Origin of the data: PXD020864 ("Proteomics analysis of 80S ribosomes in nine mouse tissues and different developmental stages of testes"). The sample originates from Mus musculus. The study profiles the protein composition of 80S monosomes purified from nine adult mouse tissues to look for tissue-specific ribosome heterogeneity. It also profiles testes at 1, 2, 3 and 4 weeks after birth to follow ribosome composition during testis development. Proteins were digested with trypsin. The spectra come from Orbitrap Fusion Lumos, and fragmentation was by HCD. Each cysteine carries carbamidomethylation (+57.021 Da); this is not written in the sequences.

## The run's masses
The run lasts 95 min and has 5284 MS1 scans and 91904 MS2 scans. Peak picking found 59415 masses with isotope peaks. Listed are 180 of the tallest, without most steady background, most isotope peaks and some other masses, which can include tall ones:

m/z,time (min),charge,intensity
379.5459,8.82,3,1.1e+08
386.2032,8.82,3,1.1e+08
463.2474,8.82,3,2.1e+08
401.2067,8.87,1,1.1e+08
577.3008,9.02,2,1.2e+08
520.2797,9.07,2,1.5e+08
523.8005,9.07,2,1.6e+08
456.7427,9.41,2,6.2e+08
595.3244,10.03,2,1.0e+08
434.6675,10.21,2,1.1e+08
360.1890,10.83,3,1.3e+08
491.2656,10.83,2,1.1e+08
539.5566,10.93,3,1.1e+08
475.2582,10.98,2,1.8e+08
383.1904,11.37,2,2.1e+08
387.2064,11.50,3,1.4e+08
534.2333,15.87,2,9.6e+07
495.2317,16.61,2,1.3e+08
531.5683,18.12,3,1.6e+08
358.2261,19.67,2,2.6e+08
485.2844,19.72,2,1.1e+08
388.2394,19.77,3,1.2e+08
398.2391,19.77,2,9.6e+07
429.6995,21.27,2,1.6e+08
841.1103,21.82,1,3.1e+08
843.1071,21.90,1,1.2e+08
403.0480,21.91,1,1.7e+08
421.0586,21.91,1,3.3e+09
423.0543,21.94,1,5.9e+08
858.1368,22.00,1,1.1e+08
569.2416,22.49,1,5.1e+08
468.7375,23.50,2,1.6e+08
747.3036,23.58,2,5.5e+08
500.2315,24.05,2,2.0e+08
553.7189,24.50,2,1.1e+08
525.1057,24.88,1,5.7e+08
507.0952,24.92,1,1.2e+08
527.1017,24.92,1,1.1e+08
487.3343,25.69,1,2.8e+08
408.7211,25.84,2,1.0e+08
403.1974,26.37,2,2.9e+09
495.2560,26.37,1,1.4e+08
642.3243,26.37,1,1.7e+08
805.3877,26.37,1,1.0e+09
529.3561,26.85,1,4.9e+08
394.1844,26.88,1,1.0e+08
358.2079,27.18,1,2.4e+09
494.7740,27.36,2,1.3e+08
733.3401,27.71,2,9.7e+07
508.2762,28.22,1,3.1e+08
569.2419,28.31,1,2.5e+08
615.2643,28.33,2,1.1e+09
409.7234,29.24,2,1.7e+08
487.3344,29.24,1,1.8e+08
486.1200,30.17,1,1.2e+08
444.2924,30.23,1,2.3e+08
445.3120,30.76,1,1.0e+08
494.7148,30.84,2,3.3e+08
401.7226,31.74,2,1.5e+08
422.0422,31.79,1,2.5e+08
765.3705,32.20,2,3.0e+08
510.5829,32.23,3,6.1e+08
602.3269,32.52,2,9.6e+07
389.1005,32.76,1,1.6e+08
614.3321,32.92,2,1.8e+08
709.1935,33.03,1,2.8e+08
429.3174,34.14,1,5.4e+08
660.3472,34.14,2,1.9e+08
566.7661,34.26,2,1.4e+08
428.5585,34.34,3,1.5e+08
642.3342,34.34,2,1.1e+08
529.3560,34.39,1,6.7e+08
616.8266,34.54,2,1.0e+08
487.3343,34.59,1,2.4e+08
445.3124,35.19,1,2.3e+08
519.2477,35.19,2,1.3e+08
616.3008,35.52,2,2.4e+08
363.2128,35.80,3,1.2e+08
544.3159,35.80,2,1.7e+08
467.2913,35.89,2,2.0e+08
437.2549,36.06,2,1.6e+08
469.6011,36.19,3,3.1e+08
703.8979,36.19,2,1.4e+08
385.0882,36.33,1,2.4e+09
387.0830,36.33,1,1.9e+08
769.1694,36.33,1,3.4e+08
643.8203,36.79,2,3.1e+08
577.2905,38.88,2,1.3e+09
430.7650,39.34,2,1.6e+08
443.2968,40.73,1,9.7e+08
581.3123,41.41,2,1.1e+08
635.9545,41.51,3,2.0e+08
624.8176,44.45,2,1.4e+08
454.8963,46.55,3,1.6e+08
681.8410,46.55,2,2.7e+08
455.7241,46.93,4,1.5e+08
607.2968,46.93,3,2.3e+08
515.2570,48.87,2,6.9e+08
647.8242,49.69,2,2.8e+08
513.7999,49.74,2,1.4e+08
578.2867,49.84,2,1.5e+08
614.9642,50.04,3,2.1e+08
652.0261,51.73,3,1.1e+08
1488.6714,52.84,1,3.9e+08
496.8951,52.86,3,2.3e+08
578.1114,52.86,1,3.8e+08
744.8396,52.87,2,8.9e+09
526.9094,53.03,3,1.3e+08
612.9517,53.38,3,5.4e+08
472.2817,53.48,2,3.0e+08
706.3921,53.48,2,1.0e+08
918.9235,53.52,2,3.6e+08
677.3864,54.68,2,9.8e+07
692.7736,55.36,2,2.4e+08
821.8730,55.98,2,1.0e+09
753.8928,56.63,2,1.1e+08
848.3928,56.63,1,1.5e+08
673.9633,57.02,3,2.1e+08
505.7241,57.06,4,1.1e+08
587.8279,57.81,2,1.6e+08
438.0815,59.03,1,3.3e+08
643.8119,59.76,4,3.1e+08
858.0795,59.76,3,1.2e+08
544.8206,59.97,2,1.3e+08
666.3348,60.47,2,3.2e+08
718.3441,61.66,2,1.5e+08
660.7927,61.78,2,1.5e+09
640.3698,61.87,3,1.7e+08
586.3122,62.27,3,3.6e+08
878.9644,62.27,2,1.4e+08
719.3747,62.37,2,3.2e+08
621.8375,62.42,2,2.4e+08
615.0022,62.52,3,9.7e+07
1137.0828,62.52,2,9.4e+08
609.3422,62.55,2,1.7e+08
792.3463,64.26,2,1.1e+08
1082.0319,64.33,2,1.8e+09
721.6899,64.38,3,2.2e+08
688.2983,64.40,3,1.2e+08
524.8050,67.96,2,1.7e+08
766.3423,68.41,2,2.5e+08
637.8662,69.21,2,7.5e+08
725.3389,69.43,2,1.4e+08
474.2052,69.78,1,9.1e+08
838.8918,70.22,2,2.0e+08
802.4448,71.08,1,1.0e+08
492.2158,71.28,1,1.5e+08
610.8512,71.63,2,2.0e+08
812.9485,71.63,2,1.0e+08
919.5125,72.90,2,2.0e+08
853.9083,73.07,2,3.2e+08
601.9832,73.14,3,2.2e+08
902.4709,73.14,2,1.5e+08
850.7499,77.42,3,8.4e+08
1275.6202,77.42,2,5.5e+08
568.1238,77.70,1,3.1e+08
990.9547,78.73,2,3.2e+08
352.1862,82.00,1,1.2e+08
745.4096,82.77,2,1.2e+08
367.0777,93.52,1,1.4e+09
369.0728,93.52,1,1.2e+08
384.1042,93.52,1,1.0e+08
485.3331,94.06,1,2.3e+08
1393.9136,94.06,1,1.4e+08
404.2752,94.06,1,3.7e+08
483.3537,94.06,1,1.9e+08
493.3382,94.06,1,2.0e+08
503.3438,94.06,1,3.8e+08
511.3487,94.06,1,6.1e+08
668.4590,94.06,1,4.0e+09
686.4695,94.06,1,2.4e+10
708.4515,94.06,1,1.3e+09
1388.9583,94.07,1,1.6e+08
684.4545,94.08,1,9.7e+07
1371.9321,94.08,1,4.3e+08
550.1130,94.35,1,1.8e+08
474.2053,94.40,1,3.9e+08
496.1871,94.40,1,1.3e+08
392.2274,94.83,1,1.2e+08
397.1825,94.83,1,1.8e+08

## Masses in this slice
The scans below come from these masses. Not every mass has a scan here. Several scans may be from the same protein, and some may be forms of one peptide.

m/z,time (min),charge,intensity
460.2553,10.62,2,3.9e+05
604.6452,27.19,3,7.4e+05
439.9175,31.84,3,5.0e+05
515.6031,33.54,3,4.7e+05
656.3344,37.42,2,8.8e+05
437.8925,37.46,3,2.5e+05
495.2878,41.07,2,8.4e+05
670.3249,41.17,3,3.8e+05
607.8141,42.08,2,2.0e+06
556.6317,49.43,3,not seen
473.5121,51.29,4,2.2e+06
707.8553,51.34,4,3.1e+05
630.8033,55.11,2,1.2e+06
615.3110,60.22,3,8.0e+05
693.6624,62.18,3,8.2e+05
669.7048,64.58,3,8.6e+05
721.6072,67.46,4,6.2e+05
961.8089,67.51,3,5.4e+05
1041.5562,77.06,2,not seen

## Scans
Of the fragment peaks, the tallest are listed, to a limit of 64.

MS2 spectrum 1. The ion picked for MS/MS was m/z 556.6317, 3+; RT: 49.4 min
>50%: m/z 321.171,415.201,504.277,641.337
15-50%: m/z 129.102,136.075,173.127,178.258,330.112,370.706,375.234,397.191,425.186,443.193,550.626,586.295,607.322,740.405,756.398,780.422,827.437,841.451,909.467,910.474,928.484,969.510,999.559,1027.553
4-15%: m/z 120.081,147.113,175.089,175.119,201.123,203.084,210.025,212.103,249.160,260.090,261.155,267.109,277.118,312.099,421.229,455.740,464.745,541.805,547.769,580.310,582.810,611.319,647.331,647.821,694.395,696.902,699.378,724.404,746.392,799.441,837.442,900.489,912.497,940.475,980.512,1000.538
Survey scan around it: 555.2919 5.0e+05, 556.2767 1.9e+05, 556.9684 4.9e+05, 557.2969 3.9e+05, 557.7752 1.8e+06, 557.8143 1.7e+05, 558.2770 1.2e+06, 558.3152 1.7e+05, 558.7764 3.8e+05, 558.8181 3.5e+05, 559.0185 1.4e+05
Best match: SLRNDIGATVHELSR
Match probability: 99%
Ion assignments: 173.127 [a2], 175.119 [y1], 201.123 [b2], 267.109 [int. HE], 321.171 [y5(2+)], 370.706 [y6(2+)], 375.234 [y3], 421.229 [y7(2+)], 455.740 [b9-H2O(2+)], 464.745 [b9(2+)], 504.277 [y4], 541.805 [y10(2+)], 550.626 [prec-H2O(3+)], 582.810 [b11(2+)], 586.295 [b5], 641.337 [y5], 647.331 [b12(2+)], 647.821 [y12-NH3(2+)], 699.378 [b6], 740.405 [y6], 756.398 [b7], 799.441 [a8], 827.437 [b8], 841.451 [y7], 900.489 [a9], 910.474 [b9-H2O], 912.497 [y8], 928.484 [b9], 969.510 [y9], 999.559 [a10], 1027.553 [b10]

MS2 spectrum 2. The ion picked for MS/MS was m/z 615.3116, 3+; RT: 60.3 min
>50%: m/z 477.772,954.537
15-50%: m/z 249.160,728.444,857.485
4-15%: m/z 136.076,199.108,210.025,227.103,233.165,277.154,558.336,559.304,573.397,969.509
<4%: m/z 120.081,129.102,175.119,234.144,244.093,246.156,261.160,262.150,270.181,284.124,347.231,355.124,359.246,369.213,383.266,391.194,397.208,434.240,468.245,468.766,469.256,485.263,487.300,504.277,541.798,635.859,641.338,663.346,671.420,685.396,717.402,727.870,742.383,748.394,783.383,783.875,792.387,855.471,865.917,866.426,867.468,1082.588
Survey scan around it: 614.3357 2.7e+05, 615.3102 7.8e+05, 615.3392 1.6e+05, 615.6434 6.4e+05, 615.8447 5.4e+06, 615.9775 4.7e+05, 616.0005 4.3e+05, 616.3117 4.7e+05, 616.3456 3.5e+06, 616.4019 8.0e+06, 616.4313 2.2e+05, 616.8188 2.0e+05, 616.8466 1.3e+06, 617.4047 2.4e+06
Best match: LFEENEINLTHIESR
Match probability: 90%
Ion assignments: 120.081 [Imm-F], 175.119 [y1], 233.165 [a2], 261.160 [b2], 262.150 [y2], 391.194 [y3], 485.263 [y8(2+)], 504.277 [y4], 541.798 [y9(2+)], 641.338 [y5], 663.346 [y11(2+)], 727.870 [y12(2+)], 742.383 [y6], 783.383 [b13-NH3(2+)], 783.875 [y13-NH3(2+)], 792.387 [y13(2+)], 855.471 [y7], 865.917 [y14(2+)], 866.426 [y14(2+) M+1], 969.509 [y8], 1082.588 [y9]

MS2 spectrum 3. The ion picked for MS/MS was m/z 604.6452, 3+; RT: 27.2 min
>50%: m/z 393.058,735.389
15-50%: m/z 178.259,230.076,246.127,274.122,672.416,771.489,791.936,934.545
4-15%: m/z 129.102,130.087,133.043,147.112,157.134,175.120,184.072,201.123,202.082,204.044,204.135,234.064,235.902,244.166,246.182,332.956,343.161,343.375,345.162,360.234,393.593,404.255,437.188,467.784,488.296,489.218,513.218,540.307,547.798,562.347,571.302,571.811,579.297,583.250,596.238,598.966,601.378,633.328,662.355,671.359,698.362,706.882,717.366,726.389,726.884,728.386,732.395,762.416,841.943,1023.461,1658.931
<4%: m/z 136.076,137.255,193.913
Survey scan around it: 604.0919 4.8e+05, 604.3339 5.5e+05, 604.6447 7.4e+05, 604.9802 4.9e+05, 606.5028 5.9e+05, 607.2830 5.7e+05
Best match: NDIGATVHELSRDKEK
Match probability: 99%
Ion assignments: 129.102 [y1-H2O], 130.087 [y1-NH3], 147.112 [y1], 202.082 [a2], 230.076 [b2], 343.161 [b3], 404.255 [y3], 571.302 [y9(2+)], 598.966 [prec-NH3(3+)], 662.355 [y11-H2O(2+)], 671.359 [y11(2+)], 698.362 [y12-NH3(2+)], 706.882 [y12(2+)], 726.389 [y13-H2O(2+)], 726.884 [y13-NH3(2+)], 735.389 [y13(2+)], 762.416 [y6], 791.936 [y14(2+)]

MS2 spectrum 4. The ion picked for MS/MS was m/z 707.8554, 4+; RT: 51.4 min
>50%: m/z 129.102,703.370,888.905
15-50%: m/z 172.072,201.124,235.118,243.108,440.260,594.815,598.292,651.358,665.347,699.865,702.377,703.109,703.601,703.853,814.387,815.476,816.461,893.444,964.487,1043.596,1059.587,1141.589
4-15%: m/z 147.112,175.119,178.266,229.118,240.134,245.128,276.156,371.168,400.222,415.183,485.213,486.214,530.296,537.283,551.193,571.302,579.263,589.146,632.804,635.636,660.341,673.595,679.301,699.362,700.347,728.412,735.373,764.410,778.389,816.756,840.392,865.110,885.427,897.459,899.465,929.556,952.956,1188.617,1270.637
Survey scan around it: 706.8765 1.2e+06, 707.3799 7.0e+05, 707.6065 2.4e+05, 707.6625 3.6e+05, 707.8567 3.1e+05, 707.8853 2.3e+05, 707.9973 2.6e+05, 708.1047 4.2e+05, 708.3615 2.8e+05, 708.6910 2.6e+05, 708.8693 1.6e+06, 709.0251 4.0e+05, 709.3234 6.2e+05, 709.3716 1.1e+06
Best match: HPFIEWARPPQPSGVDKANEMPAPR as its M+1 isotope
Match probability: 80%
Next best: HPFIEWARPPQ[+0.9840]PSGVDKANEMPAPR - 5%
Deamidation and a 13C precursor both add about 1 Da.
Ion assignments (best match): 175.119 [y1], 235.118 [b2], 440.260 [y4], 571.302 [y5], 700.347 [y6], 703.109 [prec-H2O(4+)], 735.373 [y20(3+)], 778.389 [y21(3+)], 814.387 [y7], 865.110 [y23(3+)], 885.427 [y8], 897.459 [y24(3+)]

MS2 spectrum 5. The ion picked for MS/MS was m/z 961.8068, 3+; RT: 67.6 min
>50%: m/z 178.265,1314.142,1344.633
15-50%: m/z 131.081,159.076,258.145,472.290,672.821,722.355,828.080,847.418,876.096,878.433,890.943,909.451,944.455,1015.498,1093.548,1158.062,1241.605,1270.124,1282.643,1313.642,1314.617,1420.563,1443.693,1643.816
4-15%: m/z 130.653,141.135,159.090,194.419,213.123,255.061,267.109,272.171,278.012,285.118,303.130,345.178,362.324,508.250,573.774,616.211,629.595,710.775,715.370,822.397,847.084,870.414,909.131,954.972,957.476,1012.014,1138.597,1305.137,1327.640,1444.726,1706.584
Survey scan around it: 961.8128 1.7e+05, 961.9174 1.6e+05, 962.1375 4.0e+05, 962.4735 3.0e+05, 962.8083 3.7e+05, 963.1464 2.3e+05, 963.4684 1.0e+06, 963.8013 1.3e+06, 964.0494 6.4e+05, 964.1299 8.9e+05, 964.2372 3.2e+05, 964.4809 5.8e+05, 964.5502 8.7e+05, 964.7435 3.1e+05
Best match: SAVSGPAEYLQHSIVPTMHYQDSLPR
Match probability: 99%
Ion assignments: 131.081 [a2], 159.076 [b2], 258.145 [b3], 272.171 [y2], 345.178 [b4], 472.290 [y4], 508.250 [y8(2+)], 573.774 [y9(2+)], 672.821 [y11(2+)], 715.370 [y6], 722.355 [y12(2+)], 876.096 [y23(3+)], 878.433 [y7], 890.943 [y15(2+)], 954.972 [y16(2+)], 957.476 [b10-H2O], 1015.498 [y8], 1241.605 [y21(2+)], 1270.124 [y22(2+)], 1305.137 [y23-NH3(2+)], 1313.642 [y23(2+)], 1314.142 [y23(2+) M+1], 1327.640 [b13], 1344.633 [y11], 1443.693 [y12], 1643.816 [y14]

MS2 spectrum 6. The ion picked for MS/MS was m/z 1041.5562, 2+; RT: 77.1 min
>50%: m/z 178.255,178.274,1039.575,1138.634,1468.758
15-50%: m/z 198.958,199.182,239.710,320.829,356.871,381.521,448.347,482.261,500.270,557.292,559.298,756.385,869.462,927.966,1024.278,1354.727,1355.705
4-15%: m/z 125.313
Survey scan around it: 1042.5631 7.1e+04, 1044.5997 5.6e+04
Best match: ILADSINSEVGILCHALQK as its M+1 isotope
Match probability: 90%
Ion assignments: 199.182 [a2], 482.261 [b5-H2O], 500.270 [b5], 756.385 [y6], 869.462 [y7], 927.966 [y17(2+)], 1039.575 [y9], 1138.634 [y10], 1354.727 [y12], 1468.758 [y13]

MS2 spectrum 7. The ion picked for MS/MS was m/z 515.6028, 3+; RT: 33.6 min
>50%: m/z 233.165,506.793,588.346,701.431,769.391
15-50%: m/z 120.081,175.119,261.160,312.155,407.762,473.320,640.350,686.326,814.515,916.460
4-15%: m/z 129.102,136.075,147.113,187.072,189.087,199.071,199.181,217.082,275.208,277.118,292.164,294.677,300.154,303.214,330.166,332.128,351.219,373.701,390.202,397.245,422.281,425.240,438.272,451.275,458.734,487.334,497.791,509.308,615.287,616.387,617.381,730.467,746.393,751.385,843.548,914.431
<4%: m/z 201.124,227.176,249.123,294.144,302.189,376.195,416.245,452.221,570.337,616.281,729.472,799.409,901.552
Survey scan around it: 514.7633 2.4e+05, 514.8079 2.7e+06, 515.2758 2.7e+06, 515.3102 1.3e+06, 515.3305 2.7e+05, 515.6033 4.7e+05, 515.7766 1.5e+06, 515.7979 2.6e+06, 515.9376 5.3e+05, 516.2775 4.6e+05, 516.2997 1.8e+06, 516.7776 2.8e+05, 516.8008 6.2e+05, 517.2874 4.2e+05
Best match: RKQFADIAYNYR
Match probability: 90%
Ion assignments: 120.081 [Imm-F], 136.075 [Imm-Y], 175.119 [y1], 373.701 [b6(2+)], 452.221 [y3], 615.287 [y4], 686.326 [y5], 746.393 [b6], 799.409 [y6], 914.431 [y7]
Another precursor seems to contribute: ESLIDGIKR/2 at m/z 515.80, with 217.082 [b2], 303.214 [y2], 330.166 [b3], 473.320 [y4], 588.346 [y5], 701.431 [y6], 814.515 [y7]

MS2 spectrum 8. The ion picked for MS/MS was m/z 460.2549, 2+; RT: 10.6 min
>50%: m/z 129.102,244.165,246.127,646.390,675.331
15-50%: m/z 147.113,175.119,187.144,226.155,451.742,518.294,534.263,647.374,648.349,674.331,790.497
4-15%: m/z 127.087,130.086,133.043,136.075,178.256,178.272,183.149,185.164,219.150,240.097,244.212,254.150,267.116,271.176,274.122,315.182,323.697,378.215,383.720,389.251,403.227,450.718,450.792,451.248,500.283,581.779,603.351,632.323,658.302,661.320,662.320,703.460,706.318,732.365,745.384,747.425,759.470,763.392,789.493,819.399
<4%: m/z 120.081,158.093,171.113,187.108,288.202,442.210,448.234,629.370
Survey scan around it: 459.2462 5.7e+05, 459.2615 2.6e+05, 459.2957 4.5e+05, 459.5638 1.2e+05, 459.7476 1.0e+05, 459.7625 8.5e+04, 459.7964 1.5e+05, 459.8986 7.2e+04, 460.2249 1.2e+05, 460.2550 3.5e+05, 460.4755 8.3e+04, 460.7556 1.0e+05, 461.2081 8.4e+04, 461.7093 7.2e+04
Best match: CIKETLR
Match probability: 99%
Ion assignments: 133.043 [a1], 158.093 [y1-NH3], 175.119 [y1], 246.127 [a2], 271.176 [y2-NH3], 274.122 [b2], 288.202 [y2], 315.182 [y5-NH3(2+)], 323.697 [y5(2+)], 389.251 [y3], 451.248 [prec-H2O(2+)], 451.742 [prec-NH3(2+)], 500.283 [y4-H2O], 518.294 [y4], 629.370 [y5-NH3], 646.390 [y5], 745.384 [b6], 759.470 [y6]

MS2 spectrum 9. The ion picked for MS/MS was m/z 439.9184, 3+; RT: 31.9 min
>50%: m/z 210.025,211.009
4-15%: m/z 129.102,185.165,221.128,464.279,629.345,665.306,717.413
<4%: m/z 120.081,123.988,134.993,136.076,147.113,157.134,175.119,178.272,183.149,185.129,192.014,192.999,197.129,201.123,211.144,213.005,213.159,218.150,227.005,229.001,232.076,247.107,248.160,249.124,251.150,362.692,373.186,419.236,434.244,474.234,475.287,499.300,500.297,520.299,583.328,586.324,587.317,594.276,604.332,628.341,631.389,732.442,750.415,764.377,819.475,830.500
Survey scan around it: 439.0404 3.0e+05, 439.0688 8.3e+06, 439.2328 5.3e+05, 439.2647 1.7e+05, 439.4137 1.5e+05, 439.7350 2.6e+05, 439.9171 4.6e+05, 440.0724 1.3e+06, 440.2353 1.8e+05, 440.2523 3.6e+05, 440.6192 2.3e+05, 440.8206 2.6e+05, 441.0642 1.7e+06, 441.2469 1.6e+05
Best match: QYVPIIEKEAK
Match probability: 90%
Ion assignments: 129.102 [y1-H2O], 136.076 [Imm-Y], 147.113 [y1], 201.123 [y2-NH3], 218.150 [y2], 373.186 [b3-H2O], 434.244 [prec-NH3(3+)], 464.279 [y8(2+)], 475.287 [y4], 583.328 [b5-H2O], 586.324 [b10(2+)], 604.332 [y5], 717.413 [y6], 830.500 [y7]

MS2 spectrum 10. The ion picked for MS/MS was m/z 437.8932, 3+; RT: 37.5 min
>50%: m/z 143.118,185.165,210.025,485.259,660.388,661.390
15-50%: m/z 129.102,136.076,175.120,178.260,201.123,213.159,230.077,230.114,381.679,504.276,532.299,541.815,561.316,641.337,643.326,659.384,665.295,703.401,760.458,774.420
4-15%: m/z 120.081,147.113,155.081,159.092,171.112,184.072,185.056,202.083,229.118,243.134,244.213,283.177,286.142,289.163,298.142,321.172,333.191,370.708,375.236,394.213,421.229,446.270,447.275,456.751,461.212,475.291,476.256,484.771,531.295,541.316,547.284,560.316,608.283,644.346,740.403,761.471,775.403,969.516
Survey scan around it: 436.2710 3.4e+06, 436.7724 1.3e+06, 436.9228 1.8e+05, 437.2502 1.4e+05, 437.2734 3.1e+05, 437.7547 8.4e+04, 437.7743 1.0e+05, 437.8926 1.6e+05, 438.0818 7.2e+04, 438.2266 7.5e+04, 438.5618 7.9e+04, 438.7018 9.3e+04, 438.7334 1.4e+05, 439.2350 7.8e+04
Compared with scan 1, this peptide measures about 356.22 Da lighter. The peaks in common include that scan's y3, y4, y5, y5(2+), y6, y6(2+), y7(2+) and y9. Moved by the same mass: scan 1's b5 to 230.077 (b2 here).
Best match: NDIGATVHELSR
Match probability: 99%
Ion assignments: 175.120 [y1], 202.083 [a2], 230.077 [b2], 230.114 [int. GAT], 286.142 [int. DIG], 321.172 [y5(2+)], 370.708 [y6(2+)], 375.236 [y3], 421.229 [y7(2+)], 456.751 [y8(2+)], 476.256 [y9-H2O(2+)], 485.259 [y9(2+)], 504.276 [y4], 641.337 [y5], 740.403 [y6], 969.516 [y9]

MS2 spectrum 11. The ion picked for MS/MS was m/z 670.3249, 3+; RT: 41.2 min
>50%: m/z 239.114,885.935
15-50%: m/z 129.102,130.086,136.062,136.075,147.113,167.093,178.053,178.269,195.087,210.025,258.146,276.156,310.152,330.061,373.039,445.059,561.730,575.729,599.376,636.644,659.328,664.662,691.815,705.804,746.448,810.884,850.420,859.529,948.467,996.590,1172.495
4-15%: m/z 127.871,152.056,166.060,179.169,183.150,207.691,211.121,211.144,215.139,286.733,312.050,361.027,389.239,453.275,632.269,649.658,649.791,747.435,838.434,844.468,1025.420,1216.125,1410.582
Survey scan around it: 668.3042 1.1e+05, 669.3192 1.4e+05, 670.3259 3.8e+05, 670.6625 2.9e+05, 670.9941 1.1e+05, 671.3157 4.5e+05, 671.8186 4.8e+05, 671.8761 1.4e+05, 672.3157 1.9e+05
Best match: THACYEHNHIFPLLEK
Match probability: 99%
Ion assignments: 129.102 [y1-H2O], 130.086 [y1-NH3], 136.075 [Imm-Y], 147.113 [y1], 183.150 [int. PL-CO], 211.121 [a2], 211.144 [int. PL], 239.114 [b2], 258.146 [y2-H2O], 276.156 [y2], 310.152 [b3], 389.239 [y3], 453.275 [int. PLLE], 575.729 [b9(2+)], 599.376 [y5], 632.269 [b10(2+)], 636.644 [y15(3+)], 705.804 [b11(2+)], 746.448 [y6], 850.420 [y13(2+)], 859.529 [y7], 885.935 [y14(2+)], 996.590 [y8]

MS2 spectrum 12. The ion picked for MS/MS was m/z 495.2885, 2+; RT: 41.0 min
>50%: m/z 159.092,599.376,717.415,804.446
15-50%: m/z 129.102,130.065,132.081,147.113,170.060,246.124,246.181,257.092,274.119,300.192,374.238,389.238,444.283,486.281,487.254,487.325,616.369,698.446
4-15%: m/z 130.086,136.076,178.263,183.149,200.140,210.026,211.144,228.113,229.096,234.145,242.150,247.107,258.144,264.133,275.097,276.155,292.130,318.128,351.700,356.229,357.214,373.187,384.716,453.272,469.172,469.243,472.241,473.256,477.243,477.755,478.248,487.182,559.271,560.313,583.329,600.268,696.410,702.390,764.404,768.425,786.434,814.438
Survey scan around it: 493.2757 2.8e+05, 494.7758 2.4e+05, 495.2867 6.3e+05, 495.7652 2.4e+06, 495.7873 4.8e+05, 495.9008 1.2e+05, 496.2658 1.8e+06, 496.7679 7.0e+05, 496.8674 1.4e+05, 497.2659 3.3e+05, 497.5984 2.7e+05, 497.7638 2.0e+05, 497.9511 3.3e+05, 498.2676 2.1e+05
Against scan 9, this peptide measures about 328.17 Da lighter. The peaks in common include that scan's y1. Shifted by that mass, divided by the ion's charge: that scan's y5 to 276.155 (y2 here), y6 to 389.238 (y3 here), y8(2+) to 300.192 (y5(2+) here).
Best match: QYVPIIEK
Match probability: 99%
Ion assignments: 129.102 [y1-H2O], 130.086 [y1-NH3], 136.076 [Imm-Y], 147.113 [y1], 258.144 [y2-H2O], 264.133 [a2], 274.119 [b2-H2O], 276.155 [y2], 292.130 [b2], 300.192 [y5(2+)], 373.187 [b3-H2O], 389.238 [y3], 453.272 [int. PIIE], 486.281 [prec-H2O(2+)], 583.329 [b5-H2O], 599.376 [y5], 696.410 [b6-H2O], 698.446 [y6]
Another precursor seems to contribute: WSTEIQVK/2 at m/z 495.76, with 246.181 [y2], 374.238 [y3], 487.325 [y4], 616.369 [y5], 717.415 [y6], 804.446 [y7]

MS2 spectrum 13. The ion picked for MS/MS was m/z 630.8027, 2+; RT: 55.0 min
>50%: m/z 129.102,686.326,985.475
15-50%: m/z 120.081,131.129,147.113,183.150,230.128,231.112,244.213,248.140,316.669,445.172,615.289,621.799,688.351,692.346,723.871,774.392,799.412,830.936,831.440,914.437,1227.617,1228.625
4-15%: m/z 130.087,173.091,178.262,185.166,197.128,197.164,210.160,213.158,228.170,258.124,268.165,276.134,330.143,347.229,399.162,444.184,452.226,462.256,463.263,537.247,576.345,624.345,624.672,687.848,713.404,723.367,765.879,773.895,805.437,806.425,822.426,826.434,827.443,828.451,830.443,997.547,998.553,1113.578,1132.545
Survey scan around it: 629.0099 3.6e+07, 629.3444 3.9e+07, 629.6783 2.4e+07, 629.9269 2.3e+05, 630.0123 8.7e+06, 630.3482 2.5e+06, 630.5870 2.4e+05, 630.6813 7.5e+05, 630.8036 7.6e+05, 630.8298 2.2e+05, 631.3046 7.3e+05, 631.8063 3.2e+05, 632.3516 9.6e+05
Relative to scan 7, the neutral mass is about 284.20 Da lighter. Recurring here: that scan's y3, y4, y5, y6 and y7.
Best match: QFADIAYNYR
Match probability: 99%
Ion assignments: 120.081 [Imm-F], 248.140 [a2], 258.124 [b2-H2O], 276.134 [b2], 330.143 [b3-NH3], 444.184 [b4-H2O], 445.172 [b4-NH3], 452.226 [y3], 615.289 [y4], 621.799 [prec-H2O(2+)], 686.326 [y5], 799.412 [y6], 914.437 [y7], 985.475 [y8], 1132.545 [y9]

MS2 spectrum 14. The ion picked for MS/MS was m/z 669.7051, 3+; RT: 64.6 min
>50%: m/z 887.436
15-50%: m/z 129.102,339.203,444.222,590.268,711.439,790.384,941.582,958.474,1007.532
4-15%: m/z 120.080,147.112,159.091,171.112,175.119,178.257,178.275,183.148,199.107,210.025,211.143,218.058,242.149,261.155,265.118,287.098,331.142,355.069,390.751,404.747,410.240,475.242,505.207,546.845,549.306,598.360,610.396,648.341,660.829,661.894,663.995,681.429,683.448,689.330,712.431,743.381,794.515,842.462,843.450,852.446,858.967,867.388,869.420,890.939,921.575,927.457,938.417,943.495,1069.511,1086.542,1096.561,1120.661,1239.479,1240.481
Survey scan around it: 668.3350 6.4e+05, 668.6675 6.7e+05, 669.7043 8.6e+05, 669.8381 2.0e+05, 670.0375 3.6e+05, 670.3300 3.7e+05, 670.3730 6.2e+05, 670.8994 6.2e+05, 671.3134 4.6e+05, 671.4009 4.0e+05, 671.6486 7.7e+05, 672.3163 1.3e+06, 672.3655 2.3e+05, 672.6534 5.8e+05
Best match: LKEVAGIPLQAPTVDNWR
Match probability: 99%
Ion assignments: 159.091 [Imm-W], 171.112 [int. VA], 175.119 [y1], 183.148 [int. IP-CO], 199.107 [int. PT], 211.143 [int. IP], 242.149 [int. LQ], 339.203 [int. PLQ], 404.747 [b8(2+)], 410.240 [int. PLQA], 444.222 [y7(2+)], 475.242 [y3], 590.268 [y4], 598.360 [b6], 683.448 [a7], 689.330 [y5], 711.439 [b7], 790.384 [y6], 869.420 [y7-H2O], 887.436 [y7], 921.575 [b9], 958.474 [y8], 1069.511 [y9-NH3]

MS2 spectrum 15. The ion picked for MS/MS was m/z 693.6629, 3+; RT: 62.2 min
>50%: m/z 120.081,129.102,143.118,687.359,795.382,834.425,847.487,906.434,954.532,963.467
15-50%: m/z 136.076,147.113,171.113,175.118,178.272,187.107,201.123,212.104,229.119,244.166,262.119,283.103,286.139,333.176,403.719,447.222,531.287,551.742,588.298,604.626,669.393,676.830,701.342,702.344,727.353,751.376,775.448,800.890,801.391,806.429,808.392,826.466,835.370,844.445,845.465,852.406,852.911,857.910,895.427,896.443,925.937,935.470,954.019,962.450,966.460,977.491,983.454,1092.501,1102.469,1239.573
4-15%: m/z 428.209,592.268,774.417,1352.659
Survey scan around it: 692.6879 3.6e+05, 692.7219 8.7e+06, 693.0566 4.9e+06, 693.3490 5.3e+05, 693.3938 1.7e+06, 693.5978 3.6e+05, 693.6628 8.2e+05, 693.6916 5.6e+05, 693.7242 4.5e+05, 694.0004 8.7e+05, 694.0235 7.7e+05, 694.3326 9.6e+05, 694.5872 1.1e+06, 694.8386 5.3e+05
Best match: LDFNPDRYLQDNPASGEK
Match probability: 90%
Ion assignments: 120.081 [Imm-F], 129.102 [y1-H2O], 136.076 [Imm-Y], 147.113 [y1], 201.123 [a2], 229.119 [b2], 286.139 [y6-NH3(2+)], 333.176 [y3], 588.298 [y6], 702.344 [y7], 795.382 [y14(2+)], 852.406 [y15(2+)], 852.911 [y15(2+) M+1], 925.937 [y16(2+)], 983.454 [y17(2+)]

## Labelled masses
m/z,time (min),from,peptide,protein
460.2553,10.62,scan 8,CIKETLR,Cyp51a1 (or a close relative)
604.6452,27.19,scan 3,NDIGATVHELSRDKEK,Pah
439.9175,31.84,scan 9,QYVPIIEKEAK,Cyp51a1
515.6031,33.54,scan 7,RKQFADIAYNYR,Pah
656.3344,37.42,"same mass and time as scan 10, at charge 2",NDIGATVHELSR,Pah
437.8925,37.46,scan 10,NDIGATVHELSR,Pah
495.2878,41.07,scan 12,QYVPIIEK,Cyp51a1
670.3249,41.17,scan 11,THACYEHNHIFPLLEK,Pah
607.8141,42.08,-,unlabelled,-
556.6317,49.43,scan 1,SLRNDIGATVHELSR,Pah
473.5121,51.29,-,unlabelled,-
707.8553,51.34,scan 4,HPFIEWARPPQPSGVDKANEMPAPR as its M+1 isotope (uncertain),Sult1c2
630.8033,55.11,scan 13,QFADIAYNYR,Pah
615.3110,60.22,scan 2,LFEENEINLTHIESR,Pah
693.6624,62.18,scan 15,LDFNPDRYLQDNPASGEK,Cyp51a1
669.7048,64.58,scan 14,LKEVAGIPLQAPTVDNWR,Sult1c2
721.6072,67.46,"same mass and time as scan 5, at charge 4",SAVSGPAEYLQHSIVPTMHYQDSLPR,Cpt2
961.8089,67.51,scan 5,SAVSGPAEYLQHSIVPTMHYQDSLPR,Cpt2
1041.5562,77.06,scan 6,ILADSINSEVGILCHALQK as its M+1 isotope,Pah

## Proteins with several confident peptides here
- Scans 1, 2, 3, 6, 7, 10, 11 and 13: 8 peptides of Phenylalanine-4-hydroxylase (Pah, P16331). These scans cover residues 54-68, 97-115, 158-169, 200-215 and 432-450 of its 453 residues.
- Scans 4 and 14: 2 peptides of Sulfotransferase 1C2 (Sult1c2, Q9D939). These scans cover residues 13-30 and 80-104 of its 296 residues.
- Scans 8, 9, 12 and 15: 4 peptides of Lanosterol 14-alpha demethylase (Cyp51a1, Q8K0C4). These scans cover residues 170-180, 366-372 and 419-436 of its 503 residues. 1 of the peptides could also come from a close relative.